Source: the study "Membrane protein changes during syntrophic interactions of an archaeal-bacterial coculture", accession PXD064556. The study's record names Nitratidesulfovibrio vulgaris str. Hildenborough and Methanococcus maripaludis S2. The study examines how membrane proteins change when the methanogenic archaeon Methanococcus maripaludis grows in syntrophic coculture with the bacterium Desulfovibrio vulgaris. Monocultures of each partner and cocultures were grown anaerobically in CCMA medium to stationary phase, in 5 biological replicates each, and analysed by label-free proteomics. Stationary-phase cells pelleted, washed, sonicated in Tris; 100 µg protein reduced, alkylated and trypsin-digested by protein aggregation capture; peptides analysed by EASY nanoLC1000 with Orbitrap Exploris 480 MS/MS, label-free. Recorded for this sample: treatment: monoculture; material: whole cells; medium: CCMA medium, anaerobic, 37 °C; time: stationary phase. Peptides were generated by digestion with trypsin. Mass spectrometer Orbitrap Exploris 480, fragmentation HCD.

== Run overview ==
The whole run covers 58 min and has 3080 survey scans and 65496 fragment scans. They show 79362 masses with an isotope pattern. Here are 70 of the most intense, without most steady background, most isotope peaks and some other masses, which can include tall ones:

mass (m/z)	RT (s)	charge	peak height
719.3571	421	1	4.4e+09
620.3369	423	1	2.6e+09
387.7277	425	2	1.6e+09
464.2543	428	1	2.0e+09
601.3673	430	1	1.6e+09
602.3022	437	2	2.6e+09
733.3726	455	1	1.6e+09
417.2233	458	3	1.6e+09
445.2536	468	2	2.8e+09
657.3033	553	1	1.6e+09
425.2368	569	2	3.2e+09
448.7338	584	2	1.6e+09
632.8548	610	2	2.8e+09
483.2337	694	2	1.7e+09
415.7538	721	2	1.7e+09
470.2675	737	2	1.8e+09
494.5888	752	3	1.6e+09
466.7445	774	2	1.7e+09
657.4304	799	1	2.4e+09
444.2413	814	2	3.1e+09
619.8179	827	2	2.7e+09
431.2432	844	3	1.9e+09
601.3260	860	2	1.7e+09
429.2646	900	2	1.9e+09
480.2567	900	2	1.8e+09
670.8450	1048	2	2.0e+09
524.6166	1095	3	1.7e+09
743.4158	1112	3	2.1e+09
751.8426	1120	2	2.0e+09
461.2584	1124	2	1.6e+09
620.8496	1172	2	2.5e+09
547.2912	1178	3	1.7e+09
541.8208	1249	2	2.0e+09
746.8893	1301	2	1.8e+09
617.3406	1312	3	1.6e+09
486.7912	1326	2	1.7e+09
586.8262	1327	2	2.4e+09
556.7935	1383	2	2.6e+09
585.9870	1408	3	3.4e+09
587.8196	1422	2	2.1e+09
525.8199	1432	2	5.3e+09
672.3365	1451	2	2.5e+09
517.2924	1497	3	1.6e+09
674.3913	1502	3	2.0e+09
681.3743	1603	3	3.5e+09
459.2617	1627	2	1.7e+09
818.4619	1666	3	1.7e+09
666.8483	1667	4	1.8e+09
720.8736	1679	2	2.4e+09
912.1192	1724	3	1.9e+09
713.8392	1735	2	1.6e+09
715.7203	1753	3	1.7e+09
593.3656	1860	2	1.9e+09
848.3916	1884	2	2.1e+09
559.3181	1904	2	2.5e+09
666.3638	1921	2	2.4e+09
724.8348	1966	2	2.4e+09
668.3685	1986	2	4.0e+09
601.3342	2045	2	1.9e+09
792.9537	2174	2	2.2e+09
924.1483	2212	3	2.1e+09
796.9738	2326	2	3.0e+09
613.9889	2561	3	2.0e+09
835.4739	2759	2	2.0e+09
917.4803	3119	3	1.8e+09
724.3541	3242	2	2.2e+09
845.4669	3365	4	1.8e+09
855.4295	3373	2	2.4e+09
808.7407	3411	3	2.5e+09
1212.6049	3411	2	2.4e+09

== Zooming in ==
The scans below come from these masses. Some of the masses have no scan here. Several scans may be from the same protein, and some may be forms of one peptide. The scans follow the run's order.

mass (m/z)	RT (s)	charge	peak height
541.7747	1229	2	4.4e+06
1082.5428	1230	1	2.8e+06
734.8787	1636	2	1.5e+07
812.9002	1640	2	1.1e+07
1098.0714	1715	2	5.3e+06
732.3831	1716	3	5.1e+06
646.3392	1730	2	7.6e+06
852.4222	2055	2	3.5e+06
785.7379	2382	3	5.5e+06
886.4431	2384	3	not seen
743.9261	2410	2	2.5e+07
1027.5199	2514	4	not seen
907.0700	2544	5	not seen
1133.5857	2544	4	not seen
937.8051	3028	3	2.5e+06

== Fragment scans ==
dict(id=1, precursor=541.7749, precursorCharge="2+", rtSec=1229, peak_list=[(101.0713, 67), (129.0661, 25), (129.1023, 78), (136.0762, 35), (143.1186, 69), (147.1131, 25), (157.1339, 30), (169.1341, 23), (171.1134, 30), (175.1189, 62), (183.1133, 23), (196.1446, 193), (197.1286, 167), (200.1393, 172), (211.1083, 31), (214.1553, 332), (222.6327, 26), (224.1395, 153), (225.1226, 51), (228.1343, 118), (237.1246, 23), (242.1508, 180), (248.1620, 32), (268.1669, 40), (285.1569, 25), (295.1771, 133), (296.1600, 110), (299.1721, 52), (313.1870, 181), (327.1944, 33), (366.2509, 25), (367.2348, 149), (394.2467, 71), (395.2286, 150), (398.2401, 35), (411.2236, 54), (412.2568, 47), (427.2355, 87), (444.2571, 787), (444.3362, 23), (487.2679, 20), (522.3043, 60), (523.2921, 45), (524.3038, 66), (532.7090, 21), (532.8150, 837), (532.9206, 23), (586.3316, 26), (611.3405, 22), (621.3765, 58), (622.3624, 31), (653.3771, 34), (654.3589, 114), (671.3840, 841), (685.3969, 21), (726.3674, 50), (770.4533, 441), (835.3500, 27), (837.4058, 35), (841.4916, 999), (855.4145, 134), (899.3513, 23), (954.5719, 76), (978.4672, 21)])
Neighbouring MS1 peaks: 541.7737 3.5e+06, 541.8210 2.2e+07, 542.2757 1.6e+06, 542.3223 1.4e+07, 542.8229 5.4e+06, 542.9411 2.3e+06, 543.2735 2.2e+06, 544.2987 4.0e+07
Candidate: NLEDSIYTK (confidence 90%)
From: dolichyl-phosphooligosaccharide-protein glycotransferase (MMP1424, Q6LXC8)
Fragment matches: 129.1023 [y_1-H2O], 136.0762 [immonium Y], 147.1131 [y_1], 200.1393 [a_2], 211.1083 [b_2-NH3], 228.1343 [b_2], 248.1620 [y_2], 411.2236 [y_3], 524.3038 [y_4], 611.3405 [y_5], 726.3674 [y_6], 837.4058 [y_7-H2O], 855.4145 [y_7]
Probable co-eluting peptide: QLAVQVPTAR (2+), giving 175.1189 [y_1], 242.1508 [b_2], 313.1870 [b_3], 412.2568 [b_4], 444.2571 [y_4], 671.3840 [y_6], 770.4533 [y_7], 841.4916 [y_8], 954.5719 [y_9]

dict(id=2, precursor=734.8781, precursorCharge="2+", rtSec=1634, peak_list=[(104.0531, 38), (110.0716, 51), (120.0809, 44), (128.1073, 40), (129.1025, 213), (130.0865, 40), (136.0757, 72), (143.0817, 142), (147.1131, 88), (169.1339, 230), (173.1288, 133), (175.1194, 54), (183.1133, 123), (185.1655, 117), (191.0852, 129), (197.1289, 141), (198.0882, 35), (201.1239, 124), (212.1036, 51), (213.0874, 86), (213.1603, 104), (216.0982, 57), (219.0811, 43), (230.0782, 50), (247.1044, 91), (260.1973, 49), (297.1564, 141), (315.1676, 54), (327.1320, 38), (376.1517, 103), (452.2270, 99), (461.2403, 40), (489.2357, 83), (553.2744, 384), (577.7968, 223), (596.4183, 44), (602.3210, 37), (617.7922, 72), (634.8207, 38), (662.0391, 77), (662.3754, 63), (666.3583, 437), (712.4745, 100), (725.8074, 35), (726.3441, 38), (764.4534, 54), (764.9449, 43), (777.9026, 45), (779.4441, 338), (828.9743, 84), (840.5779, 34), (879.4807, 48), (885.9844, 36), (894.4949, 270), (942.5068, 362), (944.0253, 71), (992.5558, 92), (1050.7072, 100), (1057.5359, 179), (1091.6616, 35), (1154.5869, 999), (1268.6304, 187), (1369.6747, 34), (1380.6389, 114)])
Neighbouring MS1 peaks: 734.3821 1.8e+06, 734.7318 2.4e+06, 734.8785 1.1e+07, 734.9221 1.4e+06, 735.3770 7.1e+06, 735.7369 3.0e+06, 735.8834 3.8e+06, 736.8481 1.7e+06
Candidate: VTNPDYLITYNR (confidence 99%)
From: dolichyl-phosphooligosaccharide-protein glycotransferase (MMP1424, Q6LXC8)
Fragment matches: 136.0757 [immonium Y], 173.1288 [a_2], 175.1194 [y_1], 183.1133 [b_2-H2O], 198.0882 [internal TN-H2O], 201.1239 [b_2], 212.1036 [internal NP], 213.0874 [internal PD], 216.0982 [internal TN], 297.1564 [b_3-H2O], 315.1676 [b_3], 327.1320 [internal NPD], 376.1517 [internal PDY], 452.2270 [y_3], 489.2357 [internal PDYL], 553.2744 [y_4], 577.7968 [y_9^2], 602.3210 [internal PDYLI], 634.8207 [y_10^2], 666.3583 [y_5], 779.4441 [y_6], 942.5068 [y_7], 1057.5359 [y_8], 1154.5869 [y_9], 1268.6304 [y_10], 1369.6747 [y_11]

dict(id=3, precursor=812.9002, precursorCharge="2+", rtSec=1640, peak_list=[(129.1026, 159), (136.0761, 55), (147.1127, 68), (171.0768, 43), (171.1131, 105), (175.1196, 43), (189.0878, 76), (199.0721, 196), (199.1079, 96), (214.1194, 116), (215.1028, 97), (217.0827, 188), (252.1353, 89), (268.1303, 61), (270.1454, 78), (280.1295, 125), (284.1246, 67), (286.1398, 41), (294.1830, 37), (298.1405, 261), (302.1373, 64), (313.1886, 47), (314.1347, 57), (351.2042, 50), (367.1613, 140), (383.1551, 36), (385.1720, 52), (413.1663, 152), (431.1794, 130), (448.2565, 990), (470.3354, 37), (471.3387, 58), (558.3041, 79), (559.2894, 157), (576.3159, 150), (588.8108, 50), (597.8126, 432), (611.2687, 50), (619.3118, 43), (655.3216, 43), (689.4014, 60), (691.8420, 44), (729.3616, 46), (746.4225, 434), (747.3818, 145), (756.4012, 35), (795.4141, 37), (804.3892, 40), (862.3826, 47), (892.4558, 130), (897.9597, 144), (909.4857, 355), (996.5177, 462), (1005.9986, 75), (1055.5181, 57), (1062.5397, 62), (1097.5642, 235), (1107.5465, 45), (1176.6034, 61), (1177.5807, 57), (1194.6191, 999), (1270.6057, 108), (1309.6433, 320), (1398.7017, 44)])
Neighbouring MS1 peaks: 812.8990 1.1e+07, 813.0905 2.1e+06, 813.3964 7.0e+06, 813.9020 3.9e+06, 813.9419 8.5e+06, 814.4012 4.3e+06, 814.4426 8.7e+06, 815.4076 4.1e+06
Candidate: ESVDPTSYGIQPGFK (confidence 99%)
From: dolichyl-phosphooligosaccharide-protein glycotransferase (MMP1424, Q6LXC8)
Fragment matches: 129.1026 [y_1-H2O], 136.0761 [immonium Y], 147.1127 [y_1], 171.1131 [internal GI], 189.0878 [a_2], 199.0721 [b_2-H2O], 199.1079 [internal PT], 215.1028 [internal VD], 217.0827 [b_2], 268.1303 [internal PTS-H2O], 284.1246 [internal SVD-H2O], 286.1398 [internal PTS], 294.1830 [y_2], 298.1405 [b_3-H2O], 302.1373 [internal SVD], 314.1347 [internal DPT], 351.2042 [y_3], 413.1663 [b_4-H2O], 431.1794 [b_4], 448.2565 [y_4], 559.2894 [y_5-NH3], 576.3159 [y_5], 588.8108 [y_11-H2O^2], 597.8126 [y_11^2], 611.2687 [b_6-H2O], 619.3118 [internal PTSYGI], 655.3216 [y_12^2], 689.4014 [y_6], 746.4225 [y_7], 804.3892 [precursor-NH3^2], 892.4558 [y_8-NH3], 909.4857 [y_8], 996.5177 [y_9], 1097.5642 [y_10], 1176.6034 [y_11-H2O], 1194.6191 [y_11], 1309.6433 [y_12]

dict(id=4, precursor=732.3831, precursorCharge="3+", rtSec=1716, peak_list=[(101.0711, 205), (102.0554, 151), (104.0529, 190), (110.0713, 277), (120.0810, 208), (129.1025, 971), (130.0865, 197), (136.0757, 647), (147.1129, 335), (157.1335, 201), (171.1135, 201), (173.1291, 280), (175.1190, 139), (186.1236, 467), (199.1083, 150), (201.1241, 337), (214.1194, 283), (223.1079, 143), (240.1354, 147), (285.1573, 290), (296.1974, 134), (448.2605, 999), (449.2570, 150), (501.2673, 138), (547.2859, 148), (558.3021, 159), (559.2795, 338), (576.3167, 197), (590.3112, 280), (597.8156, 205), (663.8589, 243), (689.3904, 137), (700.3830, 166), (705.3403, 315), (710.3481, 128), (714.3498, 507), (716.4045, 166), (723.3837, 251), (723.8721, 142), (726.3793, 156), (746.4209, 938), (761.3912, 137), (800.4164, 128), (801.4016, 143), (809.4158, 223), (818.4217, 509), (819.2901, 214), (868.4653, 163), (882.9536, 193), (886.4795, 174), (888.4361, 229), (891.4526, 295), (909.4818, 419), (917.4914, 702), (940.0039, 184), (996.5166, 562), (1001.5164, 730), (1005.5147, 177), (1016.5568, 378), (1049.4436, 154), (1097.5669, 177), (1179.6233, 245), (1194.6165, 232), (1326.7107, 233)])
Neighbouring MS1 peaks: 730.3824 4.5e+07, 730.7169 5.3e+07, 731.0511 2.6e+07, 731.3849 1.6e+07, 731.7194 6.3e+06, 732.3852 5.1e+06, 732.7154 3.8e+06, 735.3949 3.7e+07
Relative to scan 3, this peptide measures about 570.34 Da heavier. The peaks in common include that scan's y_5, y_6, y_7, y_8, y_9, y_10, y_11 and y_11^2. Shifted by that mass: that scan's b_4 to 1001.5164 (b_9 here).
Candidate: ISLEKESVDPTSYGIQPGFK (confidence 99%)
From: dolichyl-phosphooligosaccharide-protein glycotransferase (MMP1424, Q6LXC8)
Fragment matches: 101.0711 [immonium Q], 102.0554 [immonium E], 120.0810 [immonium F], 129.1025 [y_1-H2O], 130.0865 [y_1-NH3], 136.0757 [immonium Y], 147.1129 [y_1], 171.1135 [internal GI], 173.1291 [a_2], 199.1083 [internal PT], 201.1241 [b_2], 296.1974 [b_3-H2O], 448.2605 [y_4], 501.2673 [b_9^2], 559.2795 [y_5-NH3], 576.3167 [y_5], 597.8156 [y_11^2], 689.3904 [y_6], 700.3830 [b_6], 726.3793 [precursor-H2O^3], 746.4209 [y_7], 801.4016 [b_15-H2O^2], 868.4653 [b_8-H2O], 886.4795 [b_8], 909.4818 [y_8], 996.5166 [y_9], 1001.5164 [b_9], 1097.5669 [y_10], 1194.6165 [y_11]

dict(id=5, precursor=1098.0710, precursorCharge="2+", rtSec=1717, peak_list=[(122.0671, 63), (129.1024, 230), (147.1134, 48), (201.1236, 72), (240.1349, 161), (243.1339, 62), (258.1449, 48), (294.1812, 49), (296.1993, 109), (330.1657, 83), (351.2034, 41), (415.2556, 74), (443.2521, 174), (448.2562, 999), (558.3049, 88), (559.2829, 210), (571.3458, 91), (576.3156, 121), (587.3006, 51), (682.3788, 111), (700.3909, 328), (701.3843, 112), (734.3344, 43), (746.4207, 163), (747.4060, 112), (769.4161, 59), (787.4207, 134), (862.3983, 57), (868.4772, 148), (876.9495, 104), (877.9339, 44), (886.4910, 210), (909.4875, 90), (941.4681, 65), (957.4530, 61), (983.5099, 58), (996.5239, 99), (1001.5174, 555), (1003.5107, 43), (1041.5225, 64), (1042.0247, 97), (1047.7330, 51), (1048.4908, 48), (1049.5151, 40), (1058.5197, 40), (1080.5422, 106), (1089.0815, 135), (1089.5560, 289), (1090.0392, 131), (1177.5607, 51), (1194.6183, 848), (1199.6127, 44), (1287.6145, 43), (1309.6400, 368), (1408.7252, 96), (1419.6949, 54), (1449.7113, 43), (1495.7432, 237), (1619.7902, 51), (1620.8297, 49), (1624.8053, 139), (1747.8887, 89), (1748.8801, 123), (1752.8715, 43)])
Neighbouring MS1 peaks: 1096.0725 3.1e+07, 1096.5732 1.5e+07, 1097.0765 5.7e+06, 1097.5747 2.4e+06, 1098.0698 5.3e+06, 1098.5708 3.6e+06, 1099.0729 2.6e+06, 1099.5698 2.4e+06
The same neutral mass as scan 4, at another charge and at about the same time. Shared peaks include scan 4's b_9, y_1, y_4, y_5, y_7, y_8, y_9 and y_11.
Candidate: ISLEKESVDPTSYGIQPGFK (confidence 99%)
From: dolichyl-phosphooligosaccharide-protein glycotransferase (MMP1424, Q6LXC8)
Fragment matches: 129.1024 [y_1-H2O], 147.1134 [y_1], 201.1236 [b_2], 240.1349 [internal EK-H2O], 243.1339 [internal LE], 258.1449 [internal EK], 294.1812 [y_2], 296.1993 [b_3-H2O], 330.1657 [internal SLE], 351.2034 [y_3], 415.2556 [a_4], 443.2521 [b_4], 448.2562 [y_4], 559.2829 [y_5-NH3], 571.3458 [b_5], 576.3156 [y_5], 682.3788 [b_6-H2O], 700.3909 [b_6], 746.4207 [y_7], 769.4161 [b_7-H2O], 787.4207 [b_7], 868.4772 [b_8-H2O], 876.9495 [y_16^2], 886.4910 [b_8], 909.4875 [y_8], 941.4681 [y_17^2], 983.5099 [b_9-H2O], 996.5239 [y_9], 1001.5174 [b_9], 1041.5225 [y_19^2], 1042.0247 [y_19^2 iso1], 1089.5560 [precursor-NH3^2], 1194.6183 [y_11], 1199.6127 [b_11], 1309.6400 [y_12], 1408.7252 [y_13], 1449.7113 [b_13], 1495.7432 [y_14], 1624.8053 [y_15], 1747.8887 [b_16], 1748.8801 [b_16 iso1], 1752.8715 [y_16]

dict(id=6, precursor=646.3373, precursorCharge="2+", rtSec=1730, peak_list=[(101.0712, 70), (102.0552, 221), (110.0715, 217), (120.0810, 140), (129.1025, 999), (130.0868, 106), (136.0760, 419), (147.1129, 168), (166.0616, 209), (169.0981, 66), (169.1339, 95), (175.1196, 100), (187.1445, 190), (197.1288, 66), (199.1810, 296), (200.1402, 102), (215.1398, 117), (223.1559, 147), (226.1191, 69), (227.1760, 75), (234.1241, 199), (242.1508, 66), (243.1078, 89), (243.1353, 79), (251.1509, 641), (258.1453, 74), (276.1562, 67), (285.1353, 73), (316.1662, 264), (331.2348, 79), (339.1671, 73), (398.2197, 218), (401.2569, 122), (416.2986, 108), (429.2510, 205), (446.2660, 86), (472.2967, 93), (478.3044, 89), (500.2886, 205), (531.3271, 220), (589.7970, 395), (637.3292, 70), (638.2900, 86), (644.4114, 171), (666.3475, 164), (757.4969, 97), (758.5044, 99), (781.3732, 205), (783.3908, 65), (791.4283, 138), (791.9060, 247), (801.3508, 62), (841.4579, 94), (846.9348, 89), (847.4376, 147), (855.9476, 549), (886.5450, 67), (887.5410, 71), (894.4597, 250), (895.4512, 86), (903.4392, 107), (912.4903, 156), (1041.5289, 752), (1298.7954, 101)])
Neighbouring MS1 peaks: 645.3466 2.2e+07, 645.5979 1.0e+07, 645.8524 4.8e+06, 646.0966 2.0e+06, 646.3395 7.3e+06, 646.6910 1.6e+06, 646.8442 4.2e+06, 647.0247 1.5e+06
Candidate: LHFLDGYGLEK (confidence 99%)
From: dolichyl-phosphooligosaccharide-protein glycotransferase (MMP1424, Q6LXC8)
Fragment matches: 102.0552 [immonium E], 110.0715 [immonium H], 120.0810 [immonium F], 129.1025 [y_1-H2O], 130.0868 [y_1-NH3], 136.0760 [immonium Y], 147.1129 [y_1], 223.1559 [a_2], 251.1509 [b_2], 258.1453 [y_2-H2O], 276.1562 [y_2], 398.2197 [b_3], 446.2660 [y_4], 589.7970 [y_10^2], 637.3292 [precursor-H2O^2], 666.3475 [y_6], 781.3732 [y_7], 894.4597 [y_8], 903.4392 [b_8], 1041.5289 [y_9]
Probable co-eluting peptide: AKDTYEAEEDKPVTLEIIDKIR (4+), giving 175.1196 [y_1], 200.1402 [b_2], 416.2986 [y_3], 531.3271 [y_4], 644.4114 [y_5], 757.4969 [y_6]

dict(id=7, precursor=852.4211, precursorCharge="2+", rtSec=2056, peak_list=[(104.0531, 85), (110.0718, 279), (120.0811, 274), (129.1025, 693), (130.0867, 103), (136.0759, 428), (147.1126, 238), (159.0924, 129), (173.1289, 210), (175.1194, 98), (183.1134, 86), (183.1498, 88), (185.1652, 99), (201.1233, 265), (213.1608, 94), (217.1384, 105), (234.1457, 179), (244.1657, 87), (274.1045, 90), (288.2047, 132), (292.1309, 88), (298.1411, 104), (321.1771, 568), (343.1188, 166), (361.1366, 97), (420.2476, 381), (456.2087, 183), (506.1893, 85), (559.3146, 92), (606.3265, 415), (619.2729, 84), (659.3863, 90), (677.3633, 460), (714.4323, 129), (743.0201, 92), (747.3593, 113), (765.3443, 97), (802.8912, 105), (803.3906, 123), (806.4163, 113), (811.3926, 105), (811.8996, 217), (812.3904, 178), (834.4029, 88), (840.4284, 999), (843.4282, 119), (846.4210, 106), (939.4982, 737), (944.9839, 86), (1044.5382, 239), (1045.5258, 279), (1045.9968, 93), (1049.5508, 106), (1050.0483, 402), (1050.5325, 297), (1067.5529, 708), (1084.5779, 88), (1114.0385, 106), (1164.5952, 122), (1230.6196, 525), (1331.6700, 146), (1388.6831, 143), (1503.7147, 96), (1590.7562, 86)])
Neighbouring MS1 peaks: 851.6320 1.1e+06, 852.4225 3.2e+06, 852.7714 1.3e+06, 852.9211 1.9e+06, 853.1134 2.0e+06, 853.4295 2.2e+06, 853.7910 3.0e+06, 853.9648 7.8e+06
Candidate: LSDGTYQVYAWVSSK (confidence 99%)
From: dolichyl-phosphooligosaccharide-protein glycotransferase (MMP1424, Q6LXC8)
Fragment matches: 129.1025 [y_1-H2O], 130.0867 [y_1-NH3], 136.0759 [immonium Y], 147.1126 [y_1], 159.0924 [immonium W], 173.1289 [a_2], 183.1134 [b_2-H2O], 201.1233 [b_2], 234.1457 [y_2], 274.1045 [internal DGT], 292.1309 [internal YQ], 298.1411 [b_3-H2O], 321.1771 [y_3], 361.1366 [internal SDGT], 420.2476 [y_4], 456.2087 [b_5-H2O], 606.3265 [y_5], 619.2729 [b_6-H2O], 677.3633 [y_6], 765.3443 [b_7], 840.4284 [y_7], 939.4982 [y_8], 1049.5508 [y_9-H2O], 1050.5325 [y_9-NH3], 1067.5529 [y_9], 1230.6196 [y_10], 1331.6700 [y_11], 1388.6831 [y_12], 1503.7147 [y_13], 1590.7562 [y_14]

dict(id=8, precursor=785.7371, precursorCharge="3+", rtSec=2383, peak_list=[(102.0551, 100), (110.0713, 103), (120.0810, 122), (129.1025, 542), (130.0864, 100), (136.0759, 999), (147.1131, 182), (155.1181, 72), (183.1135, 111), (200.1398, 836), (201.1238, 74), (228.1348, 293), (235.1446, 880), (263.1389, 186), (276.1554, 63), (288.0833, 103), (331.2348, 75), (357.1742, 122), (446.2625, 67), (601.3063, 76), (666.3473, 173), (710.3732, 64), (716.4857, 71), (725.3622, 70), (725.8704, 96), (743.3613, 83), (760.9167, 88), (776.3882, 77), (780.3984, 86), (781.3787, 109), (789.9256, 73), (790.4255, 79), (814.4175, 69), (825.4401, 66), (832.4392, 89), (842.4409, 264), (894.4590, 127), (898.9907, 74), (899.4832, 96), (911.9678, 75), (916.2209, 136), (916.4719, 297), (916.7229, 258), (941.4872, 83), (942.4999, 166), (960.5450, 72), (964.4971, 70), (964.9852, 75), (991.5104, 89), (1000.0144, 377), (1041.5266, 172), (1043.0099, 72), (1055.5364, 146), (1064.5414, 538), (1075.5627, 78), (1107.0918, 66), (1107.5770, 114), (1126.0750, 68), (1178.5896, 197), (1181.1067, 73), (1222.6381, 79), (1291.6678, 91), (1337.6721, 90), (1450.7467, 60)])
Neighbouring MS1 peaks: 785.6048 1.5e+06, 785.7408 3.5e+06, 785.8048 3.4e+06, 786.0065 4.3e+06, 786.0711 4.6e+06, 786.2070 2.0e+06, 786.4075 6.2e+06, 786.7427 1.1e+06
Compared with scan 6, the neutral mass is about 1063.53 Da heavier. The peaks in common include scan 6's y_1, y_2, y_4, y_6, y_7, y_8 and y_9.
Candidate: NLEDSIYTKLHFLDGYGLEK (confidence 99%)
From: dolichyl-phosphooligosaccharide-protein glycotransferase (MMP1424, Q6LXC8)
Fragment matches: 102.0551 [immonium E], 110.0713 [immonium H], 120.0810 [immonium F], 129.1025 [y_1-H2O], 130.0864 [y_1-NH3], 136.0759 [immonium Y], 147.1131 [y_1], 183.1135 [internal SI-H2O], 200.1398 [a_2], 201.1238 [internal SI], 228.1348 [b_2], 276.1554 [y_2], 357.1742 [b_3], 446.2625 [y_4], 666.3473 [y_6], 760.9167 [y_13^2], 781.3787 [y_7], 842.4409 [y_14^2], 894.4590 [y_8], 898.9907 [y_15^2], 942.4999 [y_16^2], 991.5104 [y_17-NH3^2], 1000.0144 [y_17^2], 1041.5266 [y_9], 1055.5364 [y_18-H2O^2], 1064.5414 [b_9], 1178.5896 [y_10], 1291.6678 [y_11]

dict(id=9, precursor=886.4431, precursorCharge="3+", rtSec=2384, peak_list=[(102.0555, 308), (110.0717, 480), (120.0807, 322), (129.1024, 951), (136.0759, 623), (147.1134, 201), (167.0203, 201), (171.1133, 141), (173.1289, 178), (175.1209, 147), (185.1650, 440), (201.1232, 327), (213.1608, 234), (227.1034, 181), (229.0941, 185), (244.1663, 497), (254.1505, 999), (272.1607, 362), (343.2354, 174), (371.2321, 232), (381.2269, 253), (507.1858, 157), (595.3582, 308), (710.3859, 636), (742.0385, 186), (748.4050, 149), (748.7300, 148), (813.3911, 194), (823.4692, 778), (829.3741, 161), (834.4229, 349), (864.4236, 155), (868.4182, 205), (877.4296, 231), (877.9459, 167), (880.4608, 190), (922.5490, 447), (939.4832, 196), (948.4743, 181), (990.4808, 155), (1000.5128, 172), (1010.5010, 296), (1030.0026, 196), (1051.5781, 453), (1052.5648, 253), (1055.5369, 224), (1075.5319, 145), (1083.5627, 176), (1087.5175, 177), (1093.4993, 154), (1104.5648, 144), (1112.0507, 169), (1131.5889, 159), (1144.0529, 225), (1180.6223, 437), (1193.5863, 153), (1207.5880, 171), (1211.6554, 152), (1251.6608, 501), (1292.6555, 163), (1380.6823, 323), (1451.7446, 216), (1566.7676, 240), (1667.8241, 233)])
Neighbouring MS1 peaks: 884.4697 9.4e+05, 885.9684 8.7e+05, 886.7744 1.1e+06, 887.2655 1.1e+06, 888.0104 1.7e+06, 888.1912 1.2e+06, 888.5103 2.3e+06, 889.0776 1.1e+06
Candidate: ASLVNNYDLTDAEAEEVLDLTHPK (confidence 99%)
From: dolichyl-phosphooligosaccharide-protein glycotransferase (MMP1424, Q6LXC8)
Fragment matches: 102.0555 [immonium E], 110.0717 [immonium H], 129.1024 [y_1-H2O], 136.0759 [immonium Y], 147.1134 [y_1], 173.1289 [internal SL-CO], 185.1650 [internal LV-CO], 201.1232 [internal SL], 213.1608 [internal LV], 229.0941 [internal NN], 244.1663 [y_2], 254.1505 [b_3-H2O], 272.1607 [b_3], 343.2354 [a_4], 371.2321 [b_4], 381.2269 [y_3], 507.1858 [internal NNYD], 595.3582 [y_5], 710.3859 [y_6], 823.4692 [y_7], 834.4229 [y_15^2], 922.5490 [y_8], 948.4743 [y_17^2], 990.4808 [b_9], 1030.0026 [y_18^2], 1051.5781 [y_9], 1144.0529 [y_20^2], 1180.6223 [y_10], 1193.5863 [y_21^2], 1207.5880 [b_22^2], 1251.6608 [y_11], 1380.6823 [y_12], 1451.7446 [y_13], 1566.7676 [y_14], 1667.8241 [y_15]

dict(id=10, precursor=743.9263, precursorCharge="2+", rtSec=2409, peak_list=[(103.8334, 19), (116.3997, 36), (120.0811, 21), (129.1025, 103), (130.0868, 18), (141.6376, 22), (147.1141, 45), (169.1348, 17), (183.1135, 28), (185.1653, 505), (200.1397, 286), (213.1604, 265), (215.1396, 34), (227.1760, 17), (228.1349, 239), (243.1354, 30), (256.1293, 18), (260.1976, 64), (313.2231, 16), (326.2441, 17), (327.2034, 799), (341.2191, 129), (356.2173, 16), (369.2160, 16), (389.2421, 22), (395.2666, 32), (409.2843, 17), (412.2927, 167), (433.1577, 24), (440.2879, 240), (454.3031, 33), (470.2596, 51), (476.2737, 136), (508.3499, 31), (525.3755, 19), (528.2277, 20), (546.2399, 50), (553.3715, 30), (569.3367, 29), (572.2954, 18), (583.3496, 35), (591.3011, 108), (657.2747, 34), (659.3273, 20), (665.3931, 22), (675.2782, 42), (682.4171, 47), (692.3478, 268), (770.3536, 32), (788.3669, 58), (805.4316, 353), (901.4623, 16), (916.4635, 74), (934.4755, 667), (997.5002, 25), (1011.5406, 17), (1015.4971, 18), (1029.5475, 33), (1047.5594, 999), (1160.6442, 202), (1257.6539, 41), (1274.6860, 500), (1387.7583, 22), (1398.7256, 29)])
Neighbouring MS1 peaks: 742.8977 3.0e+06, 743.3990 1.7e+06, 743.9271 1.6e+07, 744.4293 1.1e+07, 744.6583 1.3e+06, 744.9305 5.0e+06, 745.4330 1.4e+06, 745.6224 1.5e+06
Candidate: VINILEITDSEIK (confidence 99%)
From: dolichyl-phosphooligosaccharide-protein glycotransferase (MMP1424, Q6LXC8)
Fragment matches: 129.1025 [y_1-H2O], 130.0868 [y_1-NH3], 147.1141 [y_1], 185.1653 [a_2], 200.1397 [internal IN-CO], 213.1604 [b_2], 215.1396 [internal IT], 227.1760 [internal IL], 228.1349 [internal IN], 243.1354 [internal LE], 260.1976 [y_2], 327.2034 [b_3], 341.2191 [internal INI], 356.2173 [internal ILE], 389.2421 [y_3], 412.2927 [a_4], 433.1577 [internal TDSE], 440.2879 [b_4], 454.3031 [internal INIL], 470.2596 [internal NILE], 476.2737 [y_4], 525.3755 [a_5], 553.3715 [b_5], 591.3011 [y_5], 665.3931 [b_6-NH3], 682.4171 [b_6], 692.3478 [y_6], 805.4316 [y_7], 916.4635 [y_8-H2O], 934.4755 [y_8], 1029.5475 [y_9-H2O], 1047.5594 [y_9], 1160.6442 [y_10], 1257.6539 [y_11-NH3], 1274.6860 [y_11]

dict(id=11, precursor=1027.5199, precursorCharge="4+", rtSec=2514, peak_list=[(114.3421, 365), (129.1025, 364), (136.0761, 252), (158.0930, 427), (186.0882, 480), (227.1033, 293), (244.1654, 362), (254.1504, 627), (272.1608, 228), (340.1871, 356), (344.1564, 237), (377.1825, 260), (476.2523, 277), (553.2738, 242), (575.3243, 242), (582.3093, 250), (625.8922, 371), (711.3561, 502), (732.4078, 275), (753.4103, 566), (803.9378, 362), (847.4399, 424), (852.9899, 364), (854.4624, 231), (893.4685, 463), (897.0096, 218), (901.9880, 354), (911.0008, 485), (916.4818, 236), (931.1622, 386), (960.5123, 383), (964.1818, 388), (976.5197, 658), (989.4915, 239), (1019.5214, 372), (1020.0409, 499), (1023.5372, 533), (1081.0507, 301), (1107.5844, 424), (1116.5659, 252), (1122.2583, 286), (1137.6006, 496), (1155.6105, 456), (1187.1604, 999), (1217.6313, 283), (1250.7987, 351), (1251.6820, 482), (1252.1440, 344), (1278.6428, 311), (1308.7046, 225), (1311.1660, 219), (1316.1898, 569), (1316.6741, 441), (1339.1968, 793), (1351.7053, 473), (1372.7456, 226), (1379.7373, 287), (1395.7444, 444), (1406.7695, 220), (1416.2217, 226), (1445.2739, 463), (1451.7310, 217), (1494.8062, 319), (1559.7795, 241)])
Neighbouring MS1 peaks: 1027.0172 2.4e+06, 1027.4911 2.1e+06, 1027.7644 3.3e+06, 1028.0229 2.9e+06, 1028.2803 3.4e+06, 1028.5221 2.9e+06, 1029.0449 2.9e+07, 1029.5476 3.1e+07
Candidate: ASLVNNYDLTDAEAEEVLDLTHPKVTNPDYLITYNR (confidence 60%) / something else (confidence 40%)
From: dolichyl-phosphooligosaccharide-protein glycotransferase (MMP1424, Q6LXC8), if the peptide is right
Fragment matches: 136.0761 [immonium Y], 158.0930 [y_1-NH3], 244.1654 [a_3], 254.1504 [b_3-H2O], 272.1608 [b_3], 553.2738 [y_4], 847.4399 [y_14^2], 1311.1660 [b_24-H2O^2], 1451.7310 [y_12-NH3]

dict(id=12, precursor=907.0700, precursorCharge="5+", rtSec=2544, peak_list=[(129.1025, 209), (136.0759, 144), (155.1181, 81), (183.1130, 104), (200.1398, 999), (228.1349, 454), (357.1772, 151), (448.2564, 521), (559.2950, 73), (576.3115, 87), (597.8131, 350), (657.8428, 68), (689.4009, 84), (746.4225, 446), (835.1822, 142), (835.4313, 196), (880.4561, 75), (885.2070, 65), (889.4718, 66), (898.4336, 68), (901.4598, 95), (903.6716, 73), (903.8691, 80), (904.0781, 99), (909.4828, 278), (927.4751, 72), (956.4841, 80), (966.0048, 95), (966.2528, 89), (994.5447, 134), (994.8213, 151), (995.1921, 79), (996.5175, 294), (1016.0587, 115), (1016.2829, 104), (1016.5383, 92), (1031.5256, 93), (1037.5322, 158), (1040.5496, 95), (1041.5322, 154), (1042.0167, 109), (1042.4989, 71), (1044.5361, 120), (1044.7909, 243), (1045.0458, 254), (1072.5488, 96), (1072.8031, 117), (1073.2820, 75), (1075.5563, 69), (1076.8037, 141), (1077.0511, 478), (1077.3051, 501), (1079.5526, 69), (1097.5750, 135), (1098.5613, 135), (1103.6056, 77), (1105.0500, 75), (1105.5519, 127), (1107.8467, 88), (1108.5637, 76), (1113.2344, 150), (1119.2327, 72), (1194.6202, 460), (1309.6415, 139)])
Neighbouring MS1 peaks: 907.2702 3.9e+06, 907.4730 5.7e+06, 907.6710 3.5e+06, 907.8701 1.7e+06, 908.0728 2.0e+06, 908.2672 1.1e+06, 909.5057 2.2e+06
Compared with scan 4, this peptide measures about 2336.19 Da heavier. Shared peaks include that scan's y_5, y_6, y_7, y_8, y_9, y_10, y_11 and y_11^2.
Candidate: NLEDSIYTKLHFLDGYGLEKISLEKESVDPTSYGIQPGFK (confidence 90%)
From: dolichyl-phosphooligosaccharide-protein glycotransferase (MMP1424, Q6LXC8)
Fragment matches: 129.1025 [y_1-H2O], 136.0759 [immonium Y], 200.1398 [a_2], 228.1349 [b_2], 357.1772 [b_3], 448.2564 [y_4], 559.2950 [y_5-NH3], 576.3115 [y_5], 597.8131 [y_11^2], 657.8428 [b_11^2], 689.4009 [y_6], 746.4225 [y_7], 903.6716 [precursor-NH3^5], 903.8691 [precursor-NH3^5 iso1], 909.4828 [y_8], 996.5175 [y_9], 1031.5256 [b_18-H2O^2], 1041.5322 [y_19^2], 1079.5526 [y_10-H2O], 1097.5750 [y_10], 1105.0500 [b_19^2], 1105.5519 [b_19^2 iso1], 1113.2344 [b_29^3], 1194.6202 [y_11], 1309.6415 [y_12]

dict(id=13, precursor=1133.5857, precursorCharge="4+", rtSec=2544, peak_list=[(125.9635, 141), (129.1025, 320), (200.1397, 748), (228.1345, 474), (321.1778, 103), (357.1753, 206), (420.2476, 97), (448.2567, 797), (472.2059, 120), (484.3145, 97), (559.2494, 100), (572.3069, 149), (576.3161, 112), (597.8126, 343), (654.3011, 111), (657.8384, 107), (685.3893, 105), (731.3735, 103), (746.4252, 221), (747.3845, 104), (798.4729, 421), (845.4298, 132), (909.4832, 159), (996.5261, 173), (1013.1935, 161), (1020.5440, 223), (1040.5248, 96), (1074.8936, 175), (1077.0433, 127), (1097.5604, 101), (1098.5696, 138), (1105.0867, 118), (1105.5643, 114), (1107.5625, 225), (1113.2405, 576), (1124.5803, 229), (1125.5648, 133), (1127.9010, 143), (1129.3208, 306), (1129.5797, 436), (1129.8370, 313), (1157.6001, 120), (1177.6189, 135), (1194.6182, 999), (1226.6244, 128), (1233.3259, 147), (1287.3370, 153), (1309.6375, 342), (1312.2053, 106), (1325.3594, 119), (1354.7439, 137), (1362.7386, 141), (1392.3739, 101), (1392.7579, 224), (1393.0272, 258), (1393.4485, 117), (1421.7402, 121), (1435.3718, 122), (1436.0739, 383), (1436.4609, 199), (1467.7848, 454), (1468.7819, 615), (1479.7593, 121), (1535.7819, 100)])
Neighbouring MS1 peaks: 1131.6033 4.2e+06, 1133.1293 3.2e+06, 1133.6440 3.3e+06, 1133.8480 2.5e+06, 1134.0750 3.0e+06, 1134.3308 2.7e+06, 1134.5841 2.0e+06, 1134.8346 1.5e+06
Same neutral mass as scan 12, in a different charge state and at about the same time. Recurring here: scan 12's y_5, y_7, y_8, y_9, y_10, y_11, y_11^2 and y_12.
Candidate: NLEDSIYTKLHFLDGYGLEKISLEKESVDPTSYGIQPGFK (confidence 90%)
From: dolichyl-phosphooligosaccharide-protein glycotransferase (MMP1424, Q6LXC8)
Fragment matches: 129.1025 [y_1-H2O], 200.1397 [a_2], 228.1345 [b_2], 357.1753 [b_3], 448.2567 [y_4], 472.2059 [b_4], 576.3161 [y_5], 597.8126 [y_11^2], 654.3011 [b_6-H2O], 657.8384 [b_11^2], 731.3735 [b_12^2], 746.4252 [y_7], 845.4298 [b_14^2], 909.4832 [y_8], 996.5261 [y_9], 1040.5248 [b_18^2], 1074.8936 [b_28^3], 1097.5604 [y_10], 1113.2405 [b_29^3], 1129.3208 [precursor-NH3^4], 1129.5797 [precursor-NH3^4 iso1], 1129.8370 [precursor-NH3^4 iso2], 1177.6189 [b_10], 1194.6182 [y_11], 1226.6244 [y_22^2], 1287.3370 [y_34^3], 1309.6375 [y_12], 1392.3739 [y_37^3], 1421.7402 [y_26^2], 1535.7819 [y_28^2]
Probable co-eluting peptide: ILKESNLPTLMYTLDIVSSK (2+), giving 321.1778 [y_3], 420.2476 [y_4], 484.3145 [b_4], 685.3893 [b_6], 798.4729 [b_7], 1467.7848 [y_13]

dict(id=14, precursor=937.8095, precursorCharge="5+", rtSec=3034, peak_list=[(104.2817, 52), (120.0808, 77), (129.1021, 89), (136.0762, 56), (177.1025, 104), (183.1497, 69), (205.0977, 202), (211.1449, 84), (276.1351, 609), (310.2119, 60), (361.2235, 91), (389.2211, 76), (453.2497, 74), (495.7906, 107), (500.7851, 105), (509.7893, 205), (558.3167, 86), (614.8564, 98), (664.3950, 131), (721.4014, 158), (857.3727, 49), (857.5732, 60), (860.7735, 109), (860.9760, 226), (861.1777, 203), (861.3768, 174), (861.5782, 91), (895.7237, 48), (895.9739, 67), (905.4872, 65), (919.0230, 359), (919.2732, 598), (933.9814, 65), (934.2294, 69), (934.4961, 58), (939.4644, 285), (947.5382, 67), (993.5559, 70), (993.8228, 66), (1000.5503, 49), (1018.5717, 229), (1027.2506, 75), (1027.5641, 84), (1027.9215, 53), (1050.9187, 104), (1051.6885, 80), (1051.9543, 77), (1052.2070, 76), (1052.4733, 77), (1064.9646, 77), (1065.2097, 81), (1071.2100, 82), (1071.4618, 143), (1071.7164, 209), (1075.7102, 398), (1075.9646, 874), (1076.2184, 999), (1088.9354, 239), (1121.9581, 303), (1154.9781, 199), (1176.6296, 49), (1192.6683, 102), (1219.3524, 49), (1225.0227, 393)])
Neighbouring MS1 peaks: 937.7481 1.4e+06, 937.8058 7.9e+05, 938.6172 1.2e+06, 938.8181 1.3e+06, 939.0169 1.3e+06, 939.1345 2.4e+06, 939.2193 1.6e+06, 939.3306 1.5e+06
Candidate: no reliable match

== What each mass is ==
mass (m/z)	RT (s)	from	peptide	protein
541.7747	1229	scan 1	NLEDSIYTK	dolichyl-phosphooligosaccharide-protein glycotransferase (Q6LXC8)
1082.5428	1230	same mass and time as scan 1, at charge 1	NLEDSIYTK	dolichyl-phosphooligosaccharide-protein glycotransferase (Q6LXC8)
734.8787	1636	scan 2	VTNPDYLITYNR	dolichyl-phosphooligosaccharide-protein glycotransferase (Q6LXC8)
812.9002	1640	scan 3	ESVDPTSYGIQPGFK	dolichyl-phosphooligosaccharide-protein glycotransferase (Q6LXC8)
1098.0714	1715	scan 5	ISLEKESVDPTSYGIQPGFK	dolichyl-phosphooligosaccharide-protein glycotransferase (Q6LXC8)
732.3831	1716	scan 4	ISLEKESVDPTSYGIQPGFK	dolichyl-phosphooligosaccharide-protein glycotransferase (Q6LXC8)
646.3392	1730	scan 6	LHFLDGYGLEK	dolichyl-phosphooligosaccharide-protein glycotransferase (Q6LXC8)
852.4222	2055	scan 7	LSDGTYQVYAWVSSK	dolichyl-phosphooligosaccharide-protein glycotransferase (Q6LXC8)
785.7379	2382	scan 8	NLEDSIYTKLHFLDGYGLEK	dolichyl-phosphooligosaccharide-protein glycotransferase (Q6LXC8)
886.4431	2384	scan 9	ASLVNNYDLTDAEAEEVLDLTHPK	dolichyl-phosphooligosaccharide-protein glycotransferase (Q6LXC8)
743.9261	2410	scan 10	VINILEITDSEIK	dolichyl-phosphooligosaccharide-protein glycotransferase (Q6LXC8)
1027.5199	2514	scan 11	ASLVNNYDLTDAEAEEVLDLTHPKVTNPDYLITYNR (uncertain)	dolichyl-phosphooligosaccharide-protein glycotransferase (Q6LXC8), if the peptide is right
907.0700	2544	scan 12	NLEDSIYTKLHFLDGYGLEKISLEKESVDPTSYGIQPGFK	dolichyl-phosphooligosaccharide-protein glycotransferase (Q6LXC8)
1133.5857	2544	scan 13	NLEDSIYTKLHFLDGYGLEKISLEKESVDPTSYGIQPGFK	dolichyl-phosphooligosaccharide-protein glycotransferase (Q6LXC8)
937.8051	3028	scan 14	unknown	-

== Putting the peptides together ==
- Scans 1, 2, 3, 4, 5, 6, 7, 8, 9, 10, 12 and 13: 10 peptides of dolichyl-phosphooligosaccharide-protein glycotransferase (MMP1424, Q6LXC8). These scans cover residues 629-664, 724-736 and 786-840 of its 852 residues. Scan 11 may belong here too.